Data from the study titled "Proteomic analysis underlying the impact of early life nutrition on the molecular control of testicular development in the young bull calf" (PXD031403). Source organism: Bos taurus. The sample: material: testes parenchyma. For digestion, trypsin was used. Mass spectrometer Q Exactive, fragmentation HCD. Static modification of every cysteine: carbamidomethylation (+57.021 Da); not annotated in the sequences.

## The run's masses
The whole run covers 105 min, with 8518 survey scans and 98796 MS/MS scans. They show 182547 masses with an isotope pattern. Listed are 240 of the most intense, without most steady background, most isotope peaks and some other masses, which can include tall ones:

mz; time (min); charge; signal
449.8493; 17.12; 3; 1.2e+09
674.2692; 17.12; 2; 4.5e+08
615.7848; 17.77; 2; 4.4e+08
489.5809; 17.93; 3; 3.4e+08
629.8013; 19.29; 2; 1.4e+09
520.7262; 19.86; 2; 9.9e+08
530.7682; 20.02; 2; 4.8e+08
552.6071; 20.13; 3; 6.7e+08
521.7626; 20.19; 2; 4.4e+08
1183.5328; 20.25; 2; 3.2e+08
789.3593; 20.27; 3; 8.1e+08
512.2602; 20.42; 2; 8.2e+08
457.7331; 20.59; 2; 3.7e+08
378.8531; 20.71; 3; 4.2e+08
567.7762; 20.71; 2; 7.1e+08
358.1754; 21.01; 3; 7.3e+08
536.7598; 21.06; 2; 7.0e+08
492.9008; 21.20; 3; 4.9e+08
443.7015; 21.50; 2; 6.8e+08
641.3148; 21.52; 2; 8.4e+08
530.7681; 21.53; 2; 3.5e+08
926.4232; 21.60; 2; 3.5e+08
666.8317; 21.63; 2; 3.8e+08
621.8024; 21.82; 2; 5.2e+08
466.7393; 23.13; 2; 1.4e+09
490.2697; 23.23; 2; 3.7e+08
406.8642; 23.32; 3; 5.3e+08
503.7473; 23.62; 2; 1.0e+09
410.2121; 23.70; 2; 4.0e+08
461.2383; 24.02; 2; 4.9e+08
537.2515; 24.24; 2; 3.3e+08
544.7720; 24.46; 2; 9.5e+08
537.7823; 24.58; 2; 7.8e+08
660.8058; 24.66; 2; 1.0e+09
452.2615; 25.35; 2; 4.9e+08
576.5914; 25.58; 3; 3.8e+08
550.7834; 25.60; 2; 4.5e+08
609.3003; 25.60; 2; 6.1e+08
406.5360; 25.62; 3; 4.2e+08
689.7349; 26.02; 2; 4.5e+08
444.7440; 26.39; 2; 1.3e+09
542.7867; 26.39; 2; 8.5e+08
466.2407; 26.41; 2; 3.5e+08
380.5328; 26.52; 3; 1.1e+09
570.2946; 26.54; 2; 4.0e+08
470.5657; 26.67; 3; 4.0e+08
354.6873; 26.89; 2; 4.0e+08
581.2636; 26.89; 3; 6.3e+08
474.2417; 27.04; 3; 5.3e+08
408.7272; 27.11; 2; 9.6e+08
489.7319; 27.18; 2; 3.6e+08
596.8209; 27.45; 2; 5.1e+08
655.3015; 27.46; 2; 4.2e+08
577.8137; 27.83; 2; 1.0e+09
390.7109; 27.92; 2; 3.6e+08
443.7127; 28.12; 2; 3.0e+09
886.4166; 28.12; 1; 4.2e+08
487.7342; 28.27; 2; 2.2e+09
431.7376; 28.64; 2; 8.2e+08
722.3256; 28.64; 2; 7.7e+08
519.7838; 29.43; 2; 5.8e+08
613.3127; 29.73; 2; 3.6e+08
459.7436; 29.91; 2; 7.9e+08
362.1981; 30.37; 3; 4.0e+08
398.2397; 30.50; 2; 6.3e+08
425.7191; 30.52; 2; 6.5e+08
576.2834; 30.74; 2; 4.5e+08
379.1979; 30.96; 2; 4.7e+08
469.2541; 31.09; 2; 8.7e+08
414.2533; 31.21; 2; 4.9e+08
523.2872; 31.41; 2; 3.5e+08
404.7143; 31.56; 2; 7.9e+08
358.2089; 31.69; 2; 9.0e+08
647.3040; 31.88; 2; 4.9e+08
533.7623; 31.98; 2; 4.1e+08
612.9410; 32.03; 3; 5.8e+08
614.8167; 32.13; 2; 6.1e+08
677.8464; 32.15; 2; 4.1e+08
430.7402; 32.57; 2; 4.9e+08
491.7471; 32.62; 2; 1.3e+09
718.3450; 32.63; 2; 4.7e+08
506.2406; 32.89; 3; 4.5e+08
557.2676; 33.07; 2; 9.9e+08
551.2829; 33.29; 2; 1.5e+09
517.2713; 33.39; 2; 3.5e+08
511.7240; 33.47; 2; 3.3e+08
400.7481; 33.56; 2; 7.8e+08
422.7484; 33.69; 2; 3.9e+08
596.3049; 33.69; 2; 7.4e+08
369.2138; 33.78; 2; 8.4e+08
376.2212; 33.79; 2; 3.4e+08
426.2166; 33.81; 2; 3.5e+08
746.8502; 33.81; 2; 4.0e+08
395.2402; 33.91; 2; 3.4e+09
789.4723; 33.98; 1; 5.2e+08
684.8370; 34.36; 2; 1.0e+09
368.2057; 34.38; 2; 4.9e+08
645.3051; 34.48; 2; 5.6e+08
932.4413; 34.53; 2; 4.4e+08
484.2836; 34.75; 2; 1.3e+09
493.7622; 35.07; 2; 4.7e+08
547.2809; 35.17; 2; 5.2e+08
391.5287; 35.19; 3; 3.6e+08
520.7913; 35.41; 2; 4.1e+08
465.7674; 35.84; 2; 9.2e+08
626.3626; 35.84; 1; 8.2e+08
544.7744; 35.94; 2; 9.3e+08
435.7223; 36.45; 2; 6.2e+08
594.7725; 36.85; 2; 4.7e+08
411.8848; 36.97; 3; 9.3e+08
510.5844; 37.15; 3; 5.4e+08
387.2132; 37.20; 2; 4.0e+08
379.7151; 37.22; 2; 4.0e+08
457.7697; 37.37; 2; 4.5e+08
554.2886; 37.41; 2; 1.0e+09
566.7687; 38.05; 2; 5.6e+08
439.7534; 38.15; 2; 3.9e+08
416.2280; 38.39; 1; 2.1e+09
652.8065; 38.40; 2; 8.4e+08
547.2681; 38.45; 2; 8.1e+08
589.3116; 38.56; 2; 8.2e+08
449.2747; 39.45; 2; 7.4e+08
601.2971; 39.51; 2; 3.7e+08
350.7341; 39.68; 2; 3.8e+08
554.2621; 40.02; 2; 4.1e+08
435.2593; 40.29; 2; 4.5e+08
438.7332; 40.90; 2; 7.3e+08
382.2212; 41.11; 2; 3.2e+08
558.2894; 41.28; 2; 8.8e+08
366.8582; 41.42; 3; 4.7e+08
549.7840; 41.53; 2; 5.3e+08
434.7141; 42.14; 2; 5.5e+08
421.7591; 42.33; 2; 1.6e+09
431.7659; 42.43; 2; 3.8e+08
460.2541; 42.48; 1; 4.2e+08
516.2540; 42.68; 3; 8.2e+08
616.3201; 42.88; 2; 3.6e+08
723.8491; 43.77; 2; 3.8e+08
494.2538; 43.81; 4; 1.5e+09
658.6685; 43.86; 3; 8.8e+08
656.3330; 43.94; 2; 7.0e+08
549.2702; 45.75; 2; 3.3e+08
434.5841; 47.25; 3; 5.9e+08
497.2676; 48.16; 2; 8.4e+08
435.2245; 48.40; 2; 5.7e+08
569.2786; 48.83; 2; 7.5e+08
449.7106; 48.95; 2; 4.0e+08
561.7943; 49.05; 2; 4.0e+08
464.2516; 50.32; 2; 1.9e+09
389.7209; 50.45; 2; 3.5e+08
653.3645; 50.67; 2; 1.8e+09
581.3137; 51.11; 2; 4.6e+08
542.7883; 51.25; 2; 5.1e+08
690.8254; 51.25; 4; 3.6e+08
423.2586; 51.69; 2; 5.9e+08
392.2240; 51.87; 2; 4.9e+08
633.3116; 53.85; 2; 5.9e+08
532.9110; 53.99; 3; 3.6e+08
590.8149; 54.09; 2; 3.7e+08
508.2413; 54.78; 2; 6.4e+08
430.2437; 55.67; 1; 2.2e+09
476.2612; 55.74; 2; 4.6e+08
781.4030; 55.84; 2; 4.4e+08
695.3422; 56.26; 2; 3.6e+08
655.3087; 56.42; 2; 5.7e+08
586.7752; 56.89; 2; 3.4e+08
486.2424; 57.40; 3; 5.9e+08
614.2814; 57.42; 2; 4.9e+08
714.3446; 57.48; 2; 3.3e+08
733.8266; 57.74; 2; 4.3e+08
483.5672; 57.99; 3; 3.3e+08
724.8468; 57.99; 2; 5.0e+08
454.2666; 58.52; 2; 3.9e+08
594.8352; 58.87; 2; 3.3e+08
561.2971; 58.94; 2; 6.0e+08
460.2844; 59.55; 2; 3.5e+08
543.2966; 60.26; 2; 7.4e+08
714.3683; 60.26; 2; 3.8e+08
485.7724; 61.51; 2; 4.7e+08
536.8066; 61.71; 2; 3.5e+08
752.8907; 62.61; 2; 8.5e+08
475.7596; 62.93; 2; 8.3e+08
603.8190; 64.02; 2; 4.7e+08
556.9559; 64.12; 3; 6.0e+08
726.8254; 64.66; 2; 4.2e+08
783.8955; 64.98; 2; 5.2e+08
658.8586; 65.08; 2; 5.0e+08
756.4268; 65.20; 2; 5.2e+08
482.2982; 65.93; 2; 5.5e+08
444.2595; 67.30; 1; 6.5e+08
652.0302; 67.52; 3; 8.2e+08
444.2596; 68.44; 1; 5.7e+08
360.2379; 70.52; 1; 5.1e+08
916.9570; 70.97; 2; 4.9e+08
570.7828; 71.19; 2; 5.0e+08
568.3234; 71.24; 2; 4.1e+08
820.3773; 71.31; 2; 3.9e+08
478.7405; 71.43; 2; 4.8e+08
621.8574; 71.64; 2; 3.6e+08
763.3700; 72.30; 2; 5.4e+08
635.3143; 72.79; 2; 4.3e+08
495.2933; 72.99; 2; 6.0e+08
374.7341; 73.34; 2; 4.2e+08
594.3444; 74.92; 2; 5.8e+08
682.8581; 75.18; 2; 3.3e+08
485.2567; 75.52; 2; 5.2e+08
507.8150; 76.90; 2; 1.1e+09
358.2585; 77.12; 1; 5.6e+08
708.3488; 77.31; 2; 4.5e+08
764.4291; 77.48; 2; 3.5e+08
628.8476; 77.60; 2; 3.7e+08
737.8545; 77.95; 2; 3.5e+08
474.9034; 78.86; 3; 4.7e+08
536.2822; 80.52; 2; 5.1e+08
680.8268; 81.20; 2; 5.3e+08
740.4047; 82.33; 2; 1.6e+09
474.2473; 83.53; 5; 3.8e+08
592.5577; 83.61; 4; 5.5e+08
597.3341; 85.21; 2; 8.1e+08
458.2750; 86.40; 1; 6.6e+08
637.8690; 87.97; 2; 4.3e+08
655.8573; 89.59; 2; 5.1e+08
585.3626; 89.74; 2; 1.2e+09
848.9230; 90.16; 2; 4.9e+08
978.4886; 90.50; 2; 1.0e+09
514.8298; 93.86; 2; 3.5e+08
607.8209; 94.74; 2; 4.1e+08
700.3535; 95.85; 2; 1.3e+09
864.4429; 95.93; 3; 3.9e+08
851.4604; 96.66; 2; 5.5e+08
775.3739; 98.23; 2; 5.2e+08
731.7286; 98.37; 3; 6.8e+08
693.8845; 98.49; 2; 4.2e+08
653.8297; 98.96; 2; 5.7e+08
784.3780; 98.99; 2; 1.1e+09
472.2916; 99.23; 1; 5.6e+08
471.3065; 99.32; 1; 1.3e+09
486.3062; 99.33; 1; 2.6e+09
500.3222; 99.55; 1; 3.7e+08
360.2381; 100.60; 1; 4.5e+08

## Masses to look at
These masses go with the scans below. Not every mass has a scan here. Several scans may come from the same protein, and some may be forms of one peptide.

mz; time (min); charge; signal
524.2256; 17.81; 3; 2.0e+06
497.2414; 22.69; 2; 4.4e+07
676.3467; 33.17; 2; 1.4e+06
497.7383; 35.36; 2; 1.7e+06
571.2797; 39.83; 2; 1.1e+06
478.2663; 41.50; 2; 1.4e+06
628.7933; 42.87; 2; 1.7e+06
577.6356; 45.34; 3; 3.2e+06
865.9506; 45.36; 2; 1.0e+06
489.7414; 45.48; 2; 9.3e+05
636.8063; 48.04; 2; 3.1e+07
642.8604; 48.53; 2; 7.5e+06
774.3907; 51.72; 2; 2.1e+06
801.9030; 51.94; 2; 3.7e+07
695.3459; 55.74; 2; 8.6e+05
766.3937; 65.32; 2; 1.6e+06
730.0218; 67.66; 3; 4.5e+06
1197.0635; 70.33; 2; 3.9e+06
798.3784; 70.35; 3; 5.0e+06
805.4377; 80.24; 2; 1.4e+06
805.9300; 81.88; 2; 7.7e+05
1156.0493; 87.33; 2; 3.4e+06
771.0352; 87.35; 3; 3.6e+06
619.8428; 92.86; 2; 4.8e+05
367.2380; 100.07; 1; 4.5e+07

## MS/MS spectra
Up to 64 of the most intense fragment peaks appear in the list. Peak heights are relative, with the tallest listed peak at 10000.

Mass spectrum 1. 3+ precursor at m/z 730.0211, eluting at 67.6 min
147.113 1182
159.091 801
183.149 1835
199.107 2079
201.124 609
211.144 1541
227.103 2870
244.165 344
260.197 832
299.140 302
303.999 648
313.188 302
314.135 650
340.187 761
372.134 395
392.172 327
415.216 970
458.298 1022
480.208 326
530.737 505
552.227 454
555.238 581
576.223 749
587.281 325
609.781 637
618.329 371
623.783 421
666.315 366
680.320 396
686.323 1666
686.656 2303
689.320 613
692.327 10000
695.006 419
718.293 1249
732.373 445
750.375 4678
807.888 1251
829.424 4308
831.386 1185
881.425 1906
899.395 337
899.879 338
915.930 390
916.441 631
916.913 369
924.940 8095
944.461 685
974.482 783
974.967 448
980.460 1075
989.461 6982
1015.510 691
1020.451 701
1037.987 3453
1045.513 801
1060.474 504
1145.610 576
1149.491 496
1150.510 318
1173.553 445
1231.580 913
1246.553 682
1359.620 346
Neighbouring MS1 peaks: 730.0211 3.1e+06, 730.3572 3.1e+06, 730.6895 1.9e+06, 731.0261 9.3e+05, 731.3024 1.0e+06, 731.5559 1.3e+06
Fragment assignments:
147.113,y1
159.091,imm W
183.149,a2
199.107,int. PT
211.144,b2
227.103,int. PE
260.197,y2
314.135,int. PES
340.187,b3
372.134,int. PNC
415.216,y7++
458.298,y4
587.281,b10++
618.329,y5
680.320,b11++
689.320,b6
692.327,y17+++
732.373,y6
750.375,y12++
807.888,y13++
829.424,y7
881.425,y14++
915.930,y15-H2O++
924.940,y15++
980.460,y16-H2O++
989.461,y16++
1015.510,y8
1037.987,y17++
1173.553,b10
Hits:
1) LPESFDAREQWPNCPTIK, probability 99%
Protein: Cathepsin B (CTSB, P07688)

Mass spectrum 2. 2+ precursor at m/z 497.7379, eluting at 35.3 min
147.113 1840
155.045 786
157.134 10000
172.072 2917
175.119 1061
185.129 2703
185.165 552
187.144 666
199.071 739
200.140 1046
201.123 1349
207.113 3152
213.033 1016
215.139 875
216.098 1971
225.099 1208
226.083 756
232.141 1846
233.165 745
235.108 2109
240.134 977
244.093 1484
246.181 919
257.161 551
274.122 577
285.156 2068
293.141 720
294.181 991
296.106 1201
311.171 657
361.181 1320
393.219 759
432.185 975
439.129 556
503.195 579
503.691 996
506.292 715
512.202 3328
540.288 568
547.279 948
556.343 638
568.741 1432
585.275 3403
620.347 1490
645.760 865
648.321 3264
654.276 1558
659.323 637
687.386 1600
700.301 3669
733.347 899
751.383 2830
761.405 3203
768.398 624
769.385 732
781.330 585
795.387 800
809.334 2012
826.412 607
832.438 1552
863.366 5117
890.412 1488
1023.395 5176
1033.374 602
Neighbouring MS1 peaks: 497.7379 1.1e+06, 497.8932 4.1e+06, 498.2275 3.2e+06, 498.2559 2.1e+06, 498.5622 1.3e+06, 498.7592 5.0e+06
Fragment assignments:
147.113,y1
216.098,a2
226.083,b2-H2O
244.093,b2
246.181,y2
393.219,y3
556.343,y5-CH4SO
620.347,y5
687.386,y6-CH4SO
751.383,y6
Hits:
1) NEMNIM[Oxidation]VK, probability 90%
Protein: Inositol monophosphatase 1 (IMPA1, P20456)
Likely interfering peptide: ALGNICYDSHEGR [z=3] - y1 175.119, b2 185.129, y2 232.141, y3 361.181, y5 585.275, y6 700.301, y7 863.366, y8 1023.395

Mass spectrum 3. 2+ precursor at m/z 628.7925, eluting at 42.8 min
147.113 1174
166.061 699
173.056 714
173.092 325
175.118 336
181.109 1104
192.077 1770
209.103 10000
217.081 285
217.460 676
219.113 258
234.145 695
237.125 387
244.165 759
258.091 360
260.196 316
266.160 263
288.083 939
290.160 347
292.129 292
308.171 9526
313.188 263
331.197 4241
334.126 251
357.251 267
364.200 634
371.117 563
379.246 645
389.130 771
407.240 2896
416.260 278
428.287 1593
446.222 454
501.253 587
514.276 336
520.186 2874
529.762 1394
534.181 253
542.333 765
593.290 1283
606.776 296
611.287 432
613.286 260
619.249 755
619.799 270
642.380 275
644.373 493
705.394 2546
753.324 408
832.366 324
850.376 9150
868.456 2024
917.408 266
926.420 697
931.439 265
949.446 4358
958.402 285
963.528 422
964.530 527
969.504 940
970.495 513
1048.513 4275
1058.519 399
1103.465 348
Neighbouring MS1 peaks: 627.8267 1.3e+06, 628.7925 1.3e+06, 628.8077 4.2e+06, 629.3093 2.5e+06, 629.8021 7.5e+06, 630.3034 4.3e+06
Fragment assignments:
147.113,y1
173.056,b2
260.196,y2
288.083,b3
371.117,b4-H2O
389.130,b4
428.287,y4
534.181,b5-H2O
542.333,y5
705.394,y6
868.456,y7
969.504,y8
Hits:
1) DGDTYYNPALK, probability 99%
Protein: a variant or close relative of Ig-like domain-containing protein (LOC104968484, G3N188)

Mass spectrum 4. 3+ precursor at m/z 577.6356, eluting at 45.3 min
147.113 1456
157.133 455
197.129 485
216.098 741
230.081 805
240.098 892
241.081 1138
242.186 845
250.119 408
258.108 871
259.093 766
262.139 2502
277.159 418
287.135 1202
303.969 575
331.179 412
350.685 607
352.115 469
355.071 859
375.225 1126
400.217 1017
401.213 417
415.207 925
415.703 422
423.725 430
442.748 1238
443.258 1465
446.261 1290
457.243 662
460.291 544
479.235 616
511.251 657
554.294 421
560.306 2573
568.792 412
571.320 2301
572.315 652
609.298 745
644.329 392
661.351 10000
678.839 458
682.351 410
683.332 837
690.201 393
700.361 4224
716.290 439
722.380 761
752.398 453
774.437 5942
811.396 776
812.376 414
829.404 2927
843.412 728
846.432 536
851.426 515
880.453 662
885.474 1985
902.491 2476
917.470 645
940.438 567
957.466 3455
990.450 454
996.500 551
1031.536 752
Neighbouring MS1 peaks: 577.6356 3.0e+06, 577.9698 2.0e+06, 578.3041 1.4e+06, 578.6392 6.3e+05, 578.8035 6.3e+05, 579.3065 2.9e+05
Fragment assignments:
147.113,y1
216.098,int. SQ
240.098,int. QE-H2O
241.081,int. EE-H2O
242.186,b2
258.108,int. QE
259.093,int. EE
262.139,y2
277.159,b6-H2O++
287.135,int. TNA
331.179,y6++
350.685,b7++
375.225,y3
400.217,int. ITNA
415.207,b8++
442.748,y8-H2O++
443.258,b5
446.261,y4
457.243,int. QITN
479.235,b9++
554.294,b6-NH3
560.306,y5
571.320,b6
644.329,y6-NH3
661.351,y6
678.839,b13++
682.351,b7-H2O
683.332,b7-NH3
700.361,b7
774.437,y7
811.396,b8-H2O
812.376,b8-NH3
829.404,b8
885.474,y8-NH3
902.491,y8
940.438,b9-NH3
957.466,b9
1031.536,y9
Hits:
1) KLGGSQEEQITNAIDK, probability 99%
Protein: Transaldolase (TALDO1, Q2TBL6)

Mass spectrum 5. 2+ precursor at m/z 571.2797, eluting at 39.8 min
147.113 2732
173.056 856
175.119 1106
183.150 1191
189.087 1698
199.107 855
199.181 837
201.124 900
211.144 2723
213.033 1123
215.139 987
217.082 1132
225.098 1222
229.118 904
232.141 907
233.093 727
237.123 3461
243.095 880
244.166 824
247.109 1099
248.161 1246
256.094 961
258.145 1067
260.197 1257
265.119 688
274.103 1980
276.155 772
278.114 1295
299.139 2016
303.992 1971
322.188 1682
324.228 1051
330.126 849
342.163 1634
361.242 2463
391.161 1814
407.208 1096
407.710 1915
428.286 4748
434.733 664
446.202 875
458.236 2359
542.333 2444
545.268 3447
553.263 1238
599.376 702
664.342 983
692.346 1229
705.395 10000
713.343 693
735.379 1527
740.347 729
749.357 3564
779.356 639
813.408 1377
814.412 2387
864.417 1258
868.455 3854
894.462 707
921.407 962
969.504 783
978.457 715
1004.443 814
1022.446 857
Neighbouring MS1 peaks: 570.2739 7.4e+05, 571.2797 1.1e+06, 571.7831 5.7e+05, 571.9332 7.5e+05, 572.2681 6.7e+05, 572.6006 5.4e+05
Compared with scan 3, this peptide measures about 115.03 Da lighter. Recurring here: that scan's y1, y2, y4, y5, y6, y7 and y8. Moved by the same mass: that scan's b3 to 173.056 (b2 here), b4 to 274.103 (b3 here).
Fragment assignments:
147.113,y1
173.056,b2
256.094,b3-H2O
260.197,y2
274.103,b3
428.286,y4
434.733,y7++
446.202,int. YNPA
542.333,y5
705.395,y6
868.455,y7
969.504,y8
Hits:
1) GDTYYNPALK, probability 99%
Protein: a variant or close relative of Ig-like domain-containing protein (LOC104968484, G3N188)

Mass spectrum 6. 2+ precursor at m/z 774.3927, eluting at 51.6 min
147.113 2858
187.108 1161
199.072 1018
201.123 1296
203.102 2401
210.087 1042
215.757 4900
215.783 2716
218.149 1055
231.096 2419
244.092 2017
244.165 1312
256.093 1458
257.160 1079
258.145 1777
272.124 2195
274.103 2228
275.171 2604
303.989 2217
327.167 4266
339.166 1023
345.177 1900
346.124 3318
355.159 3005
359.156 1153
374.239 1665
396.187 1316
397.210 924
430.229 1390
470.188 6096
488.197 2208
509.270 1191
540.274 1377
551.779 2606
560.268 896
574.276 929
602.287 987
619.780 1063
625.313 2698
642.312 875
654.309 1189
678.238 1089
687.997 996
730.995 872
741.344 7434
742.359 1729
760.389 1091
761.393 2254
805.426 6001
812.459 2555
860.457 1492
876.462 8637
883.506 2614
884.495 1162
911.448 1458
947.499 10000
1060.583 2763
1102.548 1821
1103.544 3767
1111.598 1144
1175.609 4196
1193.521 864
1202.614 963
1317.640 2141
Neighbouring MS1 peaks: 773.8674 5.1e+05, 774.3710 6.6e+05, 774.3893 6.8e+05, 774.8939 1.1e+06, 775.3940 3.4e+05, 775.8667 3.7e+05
Fragment assignments:
147.113,y1
199.072,b2-H2O
256.093,b3-H2O
257.160,y2-H2O
258.145,y2-NH3
272.124,int. GVD
274.103,b3
275.171,y2
355.159,b4-H2O
359.156,int. SGVD
374.239,y3
470.188,b5-H2O
488.197,b5
654.309,b7-H2O
805.426,y7
812.459,y8-CH4SO
876.462,y8
883.506,y9-CH4SO
947.499,y9
1060.583,y10
1175.609,y11
Hits:
1) ESGVDIAAGNM[Oxidation]LVQK, probability 99%
Protein: Trifunctional purine biosynthetic protein adenosine-3 (GART, Q59A32)
Likely interfering peptide: TEDVDQVTVYSYK [z=2] - b2 231.096, b3 346.124, y3 397.210, y4 560.268, y6 760.389, y9 1102.548

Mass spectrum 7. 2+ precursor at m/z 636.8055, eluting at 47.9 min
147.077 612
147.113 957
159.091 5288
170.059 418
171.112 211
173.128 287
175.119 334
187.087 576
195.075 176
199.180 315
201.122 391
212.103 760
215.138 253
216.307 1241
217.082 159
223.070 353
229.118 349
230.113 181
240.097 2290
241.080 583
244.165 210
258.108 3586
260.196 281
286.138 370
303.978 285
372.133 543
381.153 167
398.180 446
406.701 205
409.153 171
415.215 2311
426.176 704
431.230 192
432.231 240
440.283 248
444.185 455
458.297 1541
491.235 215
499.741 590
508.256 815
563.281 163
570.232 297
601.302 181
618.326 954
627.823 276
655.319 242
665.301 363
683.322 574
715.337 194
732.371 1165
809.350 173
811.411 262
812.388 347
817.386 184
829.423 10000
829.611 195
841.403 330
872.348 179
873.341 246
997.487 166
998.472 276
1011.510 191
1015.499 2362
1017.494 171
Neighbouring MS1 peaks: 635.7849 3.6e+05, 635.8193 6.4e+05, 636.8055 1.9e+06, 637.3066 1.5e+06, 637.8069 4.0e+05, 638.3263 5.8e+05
Relative to scan 1, the neutral mass is about 915.45 Da lighter. Shared peaks include that scan's y1, y2, y4, y5, y6, y7, y7++ and y8. Moved by the same mass: that scan's b10 to 258.108 (b2 here).
Fragment assignments:
147.113,y1
159.091,imm W
212.103,int. PN
215.138,int. TI
230.113,a2
240.097,b2-H2O
241.080,b2-NH3
258.108,b2
260.196,y2
372.133,int. PNC
398.180,int. WPN
406.701,y7-NH3++
415.215,y7++
426.176,b3-H2O
440.283,y4-H2O
444.185,b3
458.297,y4
499.741,y8-NH3++
508.256,y8++
563.281,y9-H2O++
570.232,int. PNCPT
601.302,y5-NH3
618.326,y5
683.322,int. PNCPTI
715.337,y6-NH3
732.371,y6
811.411,y7-H2O
812.388,y7-NH3
829.423,y7
997.487,y8-H2O
998.472,y8-NH3
1015.499,y8
Hits:
1) EQWPNCPTIK, probability 99%
Protein: Cathepsin B (CTSB, P07688)

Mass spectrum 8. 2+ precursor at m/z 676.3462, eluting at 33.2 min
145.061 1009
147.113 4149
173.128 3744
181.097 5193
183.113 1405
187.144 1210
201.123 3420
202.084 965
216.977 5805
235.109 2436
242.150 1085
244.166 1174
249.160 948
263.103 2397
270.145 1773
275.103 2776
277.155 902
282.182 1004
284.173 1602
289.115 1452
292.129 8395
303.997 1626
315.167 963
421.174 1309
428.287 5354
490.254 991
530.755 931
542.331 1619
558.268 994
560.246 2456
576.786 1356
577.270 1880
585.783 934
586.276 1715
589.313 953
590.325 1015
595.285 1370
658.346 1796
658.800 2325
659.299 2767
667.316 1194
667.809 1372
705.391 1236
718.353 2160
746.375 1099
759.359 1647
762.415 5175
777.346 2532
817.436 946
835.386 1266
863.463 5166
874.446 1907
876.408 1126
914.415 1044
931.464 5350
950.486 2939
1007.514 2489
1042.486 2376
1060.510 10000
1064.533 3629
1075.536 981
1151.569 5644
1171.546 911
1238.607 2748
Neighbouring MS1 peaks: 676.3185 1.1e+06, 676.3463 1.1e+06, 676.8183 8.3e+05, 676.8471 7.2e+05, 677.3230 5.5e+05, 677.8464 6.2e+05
Fragment assignments:
147.113,y1
173.128,a2
183.113,b2-H2O
201.123,b2
202.084,int. SGG
270.145,b3-H2O
282.182,int. PAL
289.115,int. SSGG
428.287,y4
542.331,y5
705.391,y6
762.415,y7
863.463,y8
950.486,y9
1007.514,y10
1064.533,y11
1151.569,y12
1238.607,y13
Hits:
1) ISSGGSTGYNPALK, probability 99%
Protein: Ig-like domain-containing protein (LOC104968484, G3N188)

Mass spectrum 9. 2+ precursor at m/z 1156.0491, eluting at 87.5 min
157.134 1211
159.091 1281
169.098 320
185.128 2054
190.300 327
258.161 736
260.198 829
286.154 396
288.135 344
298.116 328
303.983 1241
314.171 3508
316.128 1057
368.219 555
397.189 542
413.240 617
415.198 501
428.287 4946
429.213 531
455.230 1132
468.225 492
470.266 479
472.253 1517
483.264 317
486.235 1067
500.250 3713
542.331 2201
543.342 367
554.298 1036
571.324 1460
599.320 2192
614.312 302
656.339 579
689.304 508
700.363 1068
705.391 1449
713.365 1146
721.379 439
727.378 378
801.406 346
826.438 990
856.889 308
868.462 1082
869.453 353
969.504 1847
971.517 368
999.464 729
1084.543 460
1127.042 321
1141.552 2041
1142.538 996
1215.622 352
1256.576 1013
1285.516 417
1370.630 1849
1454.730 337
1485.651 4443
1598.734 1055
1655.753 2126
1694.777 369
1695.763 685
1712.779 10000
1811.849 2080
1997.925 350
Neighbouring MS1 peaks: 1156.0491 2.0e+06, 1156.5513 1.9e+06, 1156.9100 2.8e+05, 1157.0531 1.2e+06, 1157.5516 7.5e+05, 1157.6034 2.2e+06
Relative to scan 3, this peptide measures about 1054.51 Da heavier. Shared peaks include that scan's y2, y4, y5, y6, y7 and y8.
Fragment assignments:
157.134,a2
159.091,imm W
169.098,int. PA
185.128,b2
258.161,int. WV-CO
260.198,y2
286.154,int. WV
288.135,int. EW-CO
298.116,int. EW-H2O
314.171,b3
316.128,int. EW
397.189,int. EWV-H2O
415.198,int. EWV
428.287,y4
429.213,int. LEW
472.253,a4
500.250,b4
542.331,y5
571.324,a5
599.320,b5
656.339,b6
705.391,y6
713.365,b7
826.438,b8
856.889,y16++
868.462,y7
969.504,y8
999.464,y18++
1084.543,y9
1141.552,y10
1256.576,y11
1370.630,y12
1485.651,y13
1598.734,y14
1655.753,y15
1694.777,y16-H2O
1695.763,y16-NH3
1712.779,y16
1811.849,y17
1997.925,y18
Hits:
1) ALEWVGGIDNDGDTYYNPALK, probability 99%
Protein: a variant or close relative of Ig-like domain-containing protein (LOC104968484, G3N188)

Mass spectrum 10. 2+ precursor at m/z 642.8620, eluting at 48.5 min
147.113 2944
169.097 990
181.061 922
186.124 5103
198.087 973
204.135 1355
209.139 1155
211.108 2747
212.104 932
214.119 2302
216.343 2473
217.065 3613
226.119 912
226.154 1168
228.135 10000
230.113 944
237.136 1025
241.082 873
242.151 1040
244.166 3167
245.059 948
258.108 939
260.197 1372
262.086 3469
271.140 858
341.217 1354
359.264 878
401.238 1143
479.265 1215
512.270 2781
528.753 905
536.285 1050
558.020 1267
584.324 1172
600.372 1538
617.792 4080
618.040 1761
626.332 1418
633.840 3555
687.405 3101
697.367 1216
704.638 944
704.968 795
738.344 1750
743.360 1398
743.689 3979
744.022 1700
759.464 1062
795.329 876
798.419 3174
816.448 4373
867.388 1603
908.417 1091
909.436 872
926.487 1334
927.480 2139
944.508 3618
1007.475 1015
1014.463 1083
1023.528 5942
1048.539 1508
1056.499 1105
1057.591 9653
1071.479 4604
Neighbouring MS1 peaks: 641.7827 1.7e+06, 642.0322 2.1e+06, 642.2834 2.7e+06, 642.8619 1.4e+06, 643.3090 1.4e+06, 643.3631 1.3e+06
Fragment assignments:
147.113,y1
211.108,b2-NH3
228.135,b2
341.217,b3
359.264,y3
584.324,y11-H2O++
600.372,y6
687.405,y7
816.448,y8
909.436,b9-NH3
926.487,y9-H2O
927.480,y9-NH3
944.508,y9
1057.591,y10
Hits:
1) VQLQESGPSLVK, probability 98%
Protein: a variant or close relative of Ig-like domain-containing protein (LOC104968484, G3N188)

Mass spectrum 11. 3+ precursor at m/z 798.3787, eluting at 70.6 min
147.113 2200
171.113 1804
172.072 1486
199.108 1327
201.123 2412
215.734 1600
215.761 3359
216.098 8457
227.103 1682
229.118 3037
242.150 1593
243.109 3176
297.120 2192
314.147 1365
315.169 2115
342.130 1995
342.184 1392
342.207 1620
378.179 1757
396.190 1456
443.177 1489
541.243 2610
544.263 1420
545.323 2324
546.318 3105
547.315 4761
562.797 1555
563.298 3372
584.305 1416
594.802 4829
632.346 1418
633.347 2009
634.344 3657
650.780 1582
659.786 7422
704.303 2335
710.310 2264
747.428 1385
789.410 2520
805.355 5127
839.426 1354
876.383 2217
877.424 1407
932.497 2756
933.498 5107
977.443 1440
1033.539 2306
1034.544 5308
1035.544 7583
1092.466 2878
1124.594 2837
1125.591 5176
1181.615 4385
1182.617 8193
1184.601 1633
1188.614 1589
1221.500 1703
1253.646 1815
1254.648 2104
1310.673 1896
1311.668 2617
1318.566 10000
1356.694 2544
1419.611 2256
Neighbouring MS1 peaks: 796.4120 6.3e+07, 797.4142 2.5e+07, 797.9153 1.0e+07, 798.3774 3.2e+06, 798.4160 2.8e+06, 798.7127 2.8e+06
Fragment assignments:
147.113,y1
201.123,y2-NH3
216.098,b2
315.169,b3
342.130,int. PED
378.179,y3
443.177,int. TPED
541.243,y4
584.305,b6-H2O
650.780,y11-H2O++
659.786,y11++
704.303,y5
710.310,y12++
805.355,y6
876.383,y7
977.443,y8
1092.466,y9
1221.500,y10
1318.566,y11
1419.611,y12
Hits:
1) SQVSLSVSSVTPEDTATYYCAK, probability 99%
Protein: Ig-like domain-containing protein (LOC104968484, G3N188)

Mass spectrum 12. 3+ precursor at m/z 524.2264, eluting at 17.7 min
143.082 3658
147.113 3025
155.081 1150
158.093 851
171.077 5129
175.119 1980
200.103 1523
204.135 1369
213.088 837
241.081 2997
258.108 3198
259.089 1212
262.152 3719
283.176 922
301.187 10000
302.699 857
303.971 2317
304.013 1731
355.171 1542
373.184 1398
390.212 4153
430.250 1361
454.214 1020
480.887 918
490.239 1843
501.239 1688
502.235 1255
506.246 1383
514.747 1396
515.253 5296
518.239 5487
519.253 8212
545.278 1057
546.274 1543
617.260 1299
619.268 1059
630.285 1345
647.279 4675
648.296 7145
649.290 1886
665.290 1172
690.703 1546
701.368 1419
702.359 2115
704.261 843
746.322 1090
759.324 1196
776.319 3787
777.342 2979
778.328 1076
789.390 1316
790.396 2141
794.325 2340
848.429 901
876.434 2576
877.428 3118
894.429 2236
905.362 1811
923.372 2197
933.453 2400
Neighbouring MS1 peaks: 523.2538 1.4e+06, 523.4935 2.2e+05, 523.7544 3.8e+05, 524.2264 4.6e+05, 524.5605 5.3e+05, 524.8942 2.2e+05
Fragment assignments:
158.093,y1-NH3
175.119,y1
258.108,int. EQ
262.152,y2
355.171,b3-H2O
373.184,b3
390.212,y3
501.239,y4-H2O
518.239,b4-H2O
519.253,y4
630.285,y5-H2O
647.279,b5-H2O
648.296,y5
665.290,b5
759.324,y6-H2O
776.319,b6-H2O
777.342,y6
794.325,b6
905.362,b7-H2O
923.372,b7
Hits:
1) ESRYEEEEEQSR, probability 99%
Protein: FACT complex subunit (SUPT16H, A0AAA9T403)

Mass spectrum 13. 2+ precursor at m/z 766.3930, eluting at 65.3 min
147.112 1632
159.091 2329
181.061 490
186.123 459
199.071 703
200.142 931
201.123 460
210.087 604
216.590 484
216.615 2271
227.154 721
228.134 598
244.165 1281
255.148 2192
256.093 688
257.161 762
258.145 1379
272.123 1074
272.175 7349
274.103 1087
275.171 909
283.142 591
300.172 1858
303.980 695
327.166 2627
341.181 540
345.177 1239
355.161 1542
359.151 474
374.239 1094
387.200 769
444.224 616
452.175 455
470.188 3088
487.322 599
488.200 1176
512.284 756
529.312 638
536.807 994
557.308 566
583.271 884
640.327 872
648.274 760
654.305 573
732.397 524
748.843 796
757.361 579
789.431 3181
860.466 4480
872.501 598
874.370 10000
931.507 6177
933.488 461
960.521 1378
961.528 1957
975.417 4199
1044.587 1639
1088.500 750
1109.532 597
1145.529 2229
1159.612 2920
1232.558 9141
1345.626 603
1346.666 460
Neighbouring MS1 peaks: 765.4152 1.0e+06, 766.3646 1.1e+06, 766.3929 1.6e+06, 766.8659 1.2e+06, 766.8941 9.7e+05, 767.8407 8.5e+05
Compared with scan 6, the neutral mass is about 16.00 Da lighter. Recurring here: that scan's b3, b5, y1, y2 and y3. Shifted by that mass: that scan's y7 to 789.431, y8 to 860.466, y9 to 931.507, y10 to 1044.587, y11 to 1159.612.
Fragment assignments:
147.112,y1
199.071,b2-H2O
256.093,b3-H2O
257.161,y2-H2O
258.145,y2-NH3
272.123,int. GVD
274.103,b3
275.171,y2
355.161,b4-H2O
374.239,y3
470.188,b5-H2O
487.322,y4
488.200,b5
583.271,b6-H2O
654.305,b7-H2O
789.431,y7
860.466,y8
931.507,y9
1044.587,y10
1159.612,y11
Hits:
1) ESGVDIAAGNMLVQK, probability 99%
Protein: Trifunctional purine biosynthetic protein adenosine-3 (GART, Q59A32)

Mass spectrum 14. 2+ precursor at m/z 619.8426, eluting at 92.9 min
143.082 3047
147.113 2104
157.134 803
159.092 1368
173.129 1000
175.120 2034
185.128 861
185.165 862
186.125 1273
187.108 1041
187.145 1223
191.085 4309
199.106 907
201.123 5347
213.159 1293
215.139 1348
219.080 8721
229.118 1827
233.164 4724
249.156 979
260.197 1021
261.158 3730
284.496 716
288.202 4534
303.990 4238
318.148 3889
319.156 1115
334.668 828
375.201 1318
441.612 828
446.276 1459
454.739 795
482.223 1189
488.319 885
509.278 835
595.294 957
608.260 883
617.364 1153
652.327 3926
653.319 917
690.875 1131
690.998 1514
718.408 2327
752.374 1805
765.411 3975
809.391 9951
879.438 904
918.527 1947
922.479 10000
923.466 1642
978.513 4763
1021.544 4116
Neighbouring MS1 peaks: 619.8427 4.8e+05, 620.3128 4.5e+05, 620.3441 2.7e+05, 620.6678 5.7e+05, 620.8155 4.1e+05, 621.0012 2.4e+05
Fragment assignments:
147.113,y1
186.125,y2-H2O
187.108,y2-NH3
233.164,a2
261.158,b2
319.156,y3
375.201,b3
482.223,y4
652.327,y6
765.411,y7
978.513,y9
Hits:
1) FLNVLGIYDGK, probability 99%
Protein: MAGE domain-containing protein (LOC112445612, G3X7Y5)
Likely interfering peptide: SMVLGYWDIR [z=2] - y1 175.120, b2 219.080, y2 288.202, b3 318.148, y5 752.374, y6 809.391, y7 922.479, y8 1021.544

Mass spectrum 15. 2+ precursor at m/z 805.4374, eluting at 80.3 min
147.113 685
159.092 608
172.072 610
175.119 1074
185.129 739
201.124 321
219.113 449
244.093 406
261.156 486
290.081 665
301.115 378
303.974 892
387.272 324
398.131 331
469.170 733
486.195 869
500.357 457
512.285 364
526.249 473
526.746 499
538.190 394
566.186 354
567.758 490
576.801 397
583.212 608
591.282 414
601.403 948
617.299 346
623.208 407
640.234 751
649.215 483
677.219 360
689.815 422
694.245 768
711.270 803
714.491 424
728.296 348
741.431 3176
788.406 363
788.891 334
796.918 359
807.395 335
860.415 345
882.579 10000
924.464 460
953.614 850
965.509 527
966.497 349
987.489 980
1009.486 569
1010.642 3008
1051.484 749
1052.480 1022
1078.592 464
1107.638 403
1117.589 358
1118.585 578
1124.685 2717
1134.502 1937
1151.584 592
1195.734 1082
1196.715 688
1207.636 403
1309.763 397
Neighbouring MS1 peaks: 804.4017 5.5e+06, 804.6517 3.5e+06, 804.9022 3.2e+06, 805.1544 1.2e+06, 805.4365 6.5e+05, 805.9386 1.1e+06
Fragment assignments:
172.072,b2
175.119,y1
185.129,int. AI
244.093,int. NE
301.115,b3
387.272,y3
398.131,b4-NH3
469.170,b5-NH3
486.195,b5
500.357,y4
583.212,b6-NH3
601.403,y5
640.234,b7-NH3
711.270,b8-NH3
714.491,y6
728.296,b8
796.918,p-NH3++
882.579,y8
953.614,y9
1010.642,y10
1124.685,y11
1309.763,y13
Hits:
1) GNENANGAPAITLLVR, probability 99%
Protein: FACT complex subunit (SUPT16H, A0AAA9T403)

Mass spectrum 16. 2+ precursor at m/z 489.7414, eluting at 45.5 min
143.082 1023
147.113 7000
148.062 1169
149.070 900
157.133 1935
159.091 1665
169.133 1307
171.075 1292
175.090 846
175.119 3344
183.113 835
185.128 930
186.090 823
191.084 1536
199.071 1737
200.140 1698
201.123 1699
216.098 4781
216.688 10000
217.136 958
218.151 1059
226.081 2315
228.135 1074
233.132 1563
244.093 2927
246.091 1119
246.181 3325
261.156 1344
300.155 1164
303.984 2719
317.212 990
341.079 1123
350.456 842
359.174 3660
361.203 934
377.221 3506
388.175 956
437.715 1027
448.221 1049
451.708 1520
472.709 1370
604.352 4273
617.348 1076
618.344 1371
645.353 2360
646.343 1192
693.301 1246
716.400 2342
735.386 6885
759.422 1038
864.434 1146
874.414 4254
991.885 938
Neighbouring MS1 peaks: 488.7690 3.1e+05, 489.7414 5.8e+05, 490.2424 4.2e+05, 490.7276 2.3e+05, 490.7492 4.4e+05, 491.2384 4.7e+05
Against scan 2, this peptide measures about 15.99 Da lighter. Shared peaks include that scan's b2, y1 and y2. Moved by the same mass: scan 2's y3 to 377.221, y5 to 604.352, y6 to 735.386.
Fragment assignments:
147.113,y1
216.098,a2
226.081,b2-H2O
244.093,b2
246.181,y2
359.174,int. MNI
377.221,y3
604.352,y5
735.386,y6
864.434,y7
Hits:
1) NEMNIMVK, probability 99%
Protein: Inositol monophosphatase 1 (IMPA1, P20456)

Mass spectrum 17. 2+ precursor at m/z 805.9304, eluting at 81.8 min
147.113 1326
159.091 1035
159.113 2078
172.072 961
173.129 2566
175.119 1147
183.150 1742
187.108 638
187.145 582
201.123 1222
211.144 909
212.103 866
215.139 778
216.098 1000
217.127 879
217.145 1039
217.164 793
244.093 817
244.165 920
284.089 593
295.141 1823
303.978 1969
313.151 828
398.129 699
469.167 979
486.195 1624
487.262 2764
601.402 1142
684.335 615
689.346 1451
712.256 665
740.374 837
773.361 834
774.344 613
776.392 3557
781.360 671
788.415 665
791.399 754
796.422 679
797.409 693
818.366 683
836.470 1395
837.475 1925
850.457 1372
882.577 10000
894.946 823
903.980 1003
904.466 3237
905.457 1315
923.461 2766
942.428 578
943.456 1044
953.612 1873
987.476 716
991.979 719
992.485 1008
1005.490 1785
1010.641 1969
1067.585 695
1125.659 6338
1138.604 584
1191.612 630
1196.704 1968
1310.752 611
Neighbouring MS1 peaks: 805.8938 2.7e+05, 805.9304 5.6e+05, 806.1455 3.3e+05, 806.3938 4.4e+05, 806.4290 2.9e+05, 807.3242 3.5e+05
Against scan 15, this peptide measures about 0.99 Da heavier. The peaks in common include that scan's b2, b5, y1, y5, y8, y9 and y10. Shifted by that mass: that scan's y11 to 1125.659, y13 to 1310.752.
Fragment assignments:
172.072,b2
175.119,y1
244.093,int. AN[Deamidated]G
284.089,b3-NH3
398.129,b4-NH3
469.167,b5-NH3
486.195,b5
601.402,y5
712.256,b8-NH3
797.409,p-NH3++
882.577,y8
953.612,y9
1010.641,y10
1125.659,y11
1196.704,y12
1310.752,y13
Hits:
1) GNENAN[Deamidated]GAPAITLLVR, probability 99%
Protein: FACT complex subunit (SUPT16H, A0AAA9T403)

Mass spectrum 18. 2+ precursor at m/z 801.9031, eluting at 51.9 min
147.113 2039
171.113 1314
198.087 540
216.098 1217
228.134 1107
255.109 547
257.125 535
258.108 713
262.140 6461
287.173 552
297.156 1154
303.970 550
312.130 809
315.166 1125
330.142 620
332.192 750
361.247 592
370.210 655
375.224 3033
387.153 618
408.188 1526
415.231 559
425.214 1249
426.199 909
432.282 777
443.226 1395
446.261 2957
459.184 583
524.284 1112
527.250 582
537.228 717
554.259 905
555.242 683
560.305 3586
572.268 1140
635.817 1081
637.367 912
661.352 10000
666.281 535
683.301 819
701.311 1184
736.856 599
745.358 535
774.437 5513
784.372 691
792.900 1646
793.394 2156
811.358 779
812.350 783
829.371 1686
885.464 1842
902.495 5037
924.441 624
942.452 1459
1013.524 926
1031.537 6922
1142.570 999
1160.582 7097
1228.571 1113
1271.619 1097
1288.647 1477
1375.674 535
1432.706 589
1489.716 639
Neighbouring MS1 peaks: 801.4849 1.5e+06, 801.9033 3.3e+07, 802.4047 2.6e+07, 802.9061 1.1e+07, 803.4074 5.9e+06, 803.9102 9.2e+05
Relative to scan 4, the neutral mass is about 128.09 Da lighter. The peaks in common include that scan's y2, y3, y4, y5, y6, y7, y8 and y9. Shifted by that mass: that scan's b5 to 315.166 (b4 here), b6 to 443.226 (b5 here), b7 to 572.268 (b6 here), b8 to 701.311 (b7 here), b9 to 829.371 (b8 here).
Fragment assignments:
147.113,y1
171.113,b2
198.087,int. SQ-H2O
216.098,int. SQ
228.134,b3
258.108,int. QE
262.140,y2
287.173,a4
297.156,b4-H2O
315.166,b4
330.142,int. GGSQ
375.224,y3
387.153,int. QEE
415.231,a5
425.214,b5-H2O
426.199,b5-NH3
443.226,b5
446.261,y4
554.259,b6-H2O
555.242,b6-NH3
560.305,y5
572.268,b6
635.817,y11-H2O++
661.352,y6
683.301,b7-H2O
701.311,b7
745.358,y14++
774.437,y7
792.900,p-H2O++
793.394,p-NH3++
811.358,b8-H2O
812.350,b8-NH3
829.371,b8
885.464,y8-NH3
902.495,y8
924.441,b9-H2O
942.452,b9
1013.524,y9-H2O
1031.537,y9
1142.570,y10-H2O
1160.582,y10
1228.571,b12
1271.619,y11-NH3
1288.647,y11
1375.674,y12
1489.716,y14
Hits:
1) LGGSQEEQITNAIDK, probability 99%
Protein: Transaldolase (TALDO1, Q2TBL6)

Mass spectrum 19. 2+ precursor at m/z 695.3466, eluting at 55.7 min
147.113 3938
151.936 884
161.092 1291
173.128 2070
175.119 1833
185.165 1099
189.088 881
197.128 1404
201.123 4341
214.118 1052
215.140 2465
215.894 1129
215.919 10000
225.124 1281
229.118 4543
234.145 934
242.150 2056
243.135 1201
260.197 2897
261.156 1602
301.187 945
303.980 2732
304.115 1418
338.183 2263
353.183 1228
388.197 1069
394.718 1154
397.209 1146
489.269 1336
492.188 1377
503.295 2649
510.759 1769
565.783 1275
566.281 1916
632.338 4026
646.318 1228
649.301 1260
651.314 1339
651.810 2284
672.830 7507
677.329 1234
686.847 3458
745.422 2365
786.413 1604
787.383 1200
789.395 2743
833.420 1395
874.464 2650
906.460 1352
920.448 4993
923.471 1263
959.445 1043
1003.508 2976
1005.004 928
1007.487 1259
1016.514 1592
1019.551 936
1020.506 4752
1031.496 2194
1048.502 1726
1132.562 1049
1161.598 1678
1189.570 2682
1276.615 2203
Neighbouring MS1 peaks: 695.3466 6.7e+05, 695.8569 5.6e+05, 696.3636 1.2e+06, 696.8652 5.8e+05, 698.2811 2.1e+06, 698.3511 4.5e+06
Fragment assignments:
173.128,a2
175.119,y1
201.123,b2
503.295,y4
632.338,y5
745.422,y6
874.464,y7
1003.508,y8
1132.562,y9
1189.570,y10
1276.615,y11
Hits:
1) ISGEEELESLQR, probability 99%
Protein: Rho GTPase activating protein 25 (ARHGAP25, F6R1C7)

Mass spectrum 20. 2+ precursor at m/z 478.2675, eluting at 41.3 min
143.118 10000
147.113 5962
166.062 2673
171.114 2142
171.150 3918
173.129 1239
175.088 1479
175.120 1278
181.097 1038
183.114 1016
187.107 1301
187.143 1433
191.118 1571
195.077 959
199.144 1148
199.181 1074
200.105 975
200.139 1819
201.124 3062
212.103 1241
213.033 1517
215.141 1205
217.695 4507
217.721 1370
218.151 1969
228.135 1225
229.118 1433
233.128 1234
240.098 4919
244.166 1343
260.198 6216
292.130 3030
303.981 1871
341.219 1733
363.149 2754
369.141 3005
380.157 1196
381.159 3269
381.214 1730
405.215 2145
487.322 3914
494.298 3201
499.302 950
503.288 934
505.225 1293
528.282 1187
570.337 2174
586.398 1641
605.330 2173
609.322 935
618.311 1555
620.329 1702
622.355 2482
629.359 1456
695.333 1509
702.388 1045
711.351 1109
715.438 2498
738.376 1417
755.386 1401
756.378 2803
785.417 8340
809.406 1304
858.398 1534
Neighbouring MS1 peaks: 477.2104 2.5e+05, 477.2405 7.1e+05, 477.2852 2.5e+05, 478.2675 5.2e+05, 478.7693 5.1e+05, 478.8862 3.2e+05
Fragment assignments:
143.118,a2
147.113,y1
171.114,b2
200.139,y2-H2O
201.124,y2-NH3
218.151,y2
381.214,y3
405.215,int. YQI
494.298,y4
605.330,y5-NH3
622.355,y5
738.376,b6
785.417,y6
809.406,b7
Hits:
1) AVYQIYAK, probability 99%
Protein: Dpy-19 like C-mannosyltransferase 3 (DPY19L3, A0A3Q1MUT2)

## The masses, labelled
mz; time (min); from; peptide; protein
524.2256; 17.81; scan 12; ESRYEEEEEQSR; SUPT16H
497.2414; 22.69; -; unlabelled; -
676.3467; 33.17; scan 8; ISSGGSTGYNPALK; Ig-like domain-containing protein (G3N188)
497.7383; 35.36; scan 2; NEMNIM[Oxidation]VK; IMPA1
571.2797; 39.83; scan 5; GDTYYNPALK; a variant or close relative of Ig-like domain-containing protein (G3N188)
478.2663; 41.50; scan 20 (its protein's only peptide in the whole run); AVYQIYAK; DPY19L3 (rests on one peptide)
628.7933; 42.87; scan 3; DGDTYYNPALK; a variant or close relative of Ig-like domain-containing protein (G3N188)
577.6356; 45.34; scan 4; KLGGSQEEQITNAIDK; TALDO1
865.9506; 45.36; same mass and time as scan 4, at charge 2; KLGGSQEEQITNAIDK; TALDO1
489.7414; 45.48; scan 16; NEMNIMVK; IMPA1
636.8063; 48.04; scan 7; EQWPNCPTIK; CTSB
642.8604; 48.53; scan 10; VQLQESGPSLVK; a variant or close relative of Ig-like domain-containing protein (G3N188)
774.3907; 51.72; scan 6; ESGVDIAAGNM[Oxidation]LVQK; GART
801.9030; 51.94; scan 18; LGGSQEEQITNAIDK; TALDO1
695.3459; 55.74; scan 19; ISGEEELESLQR; ARHGAP25
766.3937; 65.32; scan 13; ESGVDIAAGNMLVQK; GART
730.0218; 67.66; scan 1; LPESFDAREQWPNCPTIK; CTSB
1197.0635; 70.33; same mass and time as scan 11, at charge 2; SQVSLSVSSVTPEDTATYYCAK; Ig-like domain-containing protein (G3N188)
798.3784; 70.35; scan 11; SQVSLSVSSVTPEDTATYYCAK; Ig-like domain-containing protein (G3N188)
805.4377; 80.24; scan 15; GNENANGAPAITLLVR; SUPT16H
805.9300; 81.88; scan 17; GNENAN[Deamidated]GAPAITLLVR; SUPT16H
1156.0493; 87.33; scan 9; ALEWVGGIDNDGDTYYNPALK; a variant or close relative of Ig-like domain-containing protein (G3N188)
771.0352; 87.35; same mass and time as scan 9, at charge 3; ALEWVGGIDNDGDTYYNPALK; a variant or close relative of Ig-like domain-containing protein (G3N188)
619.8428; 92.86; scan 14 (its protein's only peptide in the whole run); FLNVLGIYDGK; MAGE domain-containing protein (G3X7Y5) (rests on one peptide)
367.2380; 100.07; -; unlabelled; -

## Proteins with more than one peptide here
- Scans 1 and 7: 2 peptides of Cathepsin B (CTSB, P07688). These scans cover residues 80-97 of its 335 residues.
- Scans 3, 5, 8, 9, 10 and 11: 6 peptides of Ig-like domain-containing protein (LOC104968484, G3N188) or of its close relatives.
- Scans 4 and 18: 2 peptides of Transaldolase (TALDO1, Q2TBL6). These scans cover residues 71-86 of its 337 residues.
- Scans 12, 15 and 17: 2 peptides of FACT complex subunit (SUPT16H, A0AAA9T403). These scans cover residues 323-338 and 1233-1244 of its 1277 residues.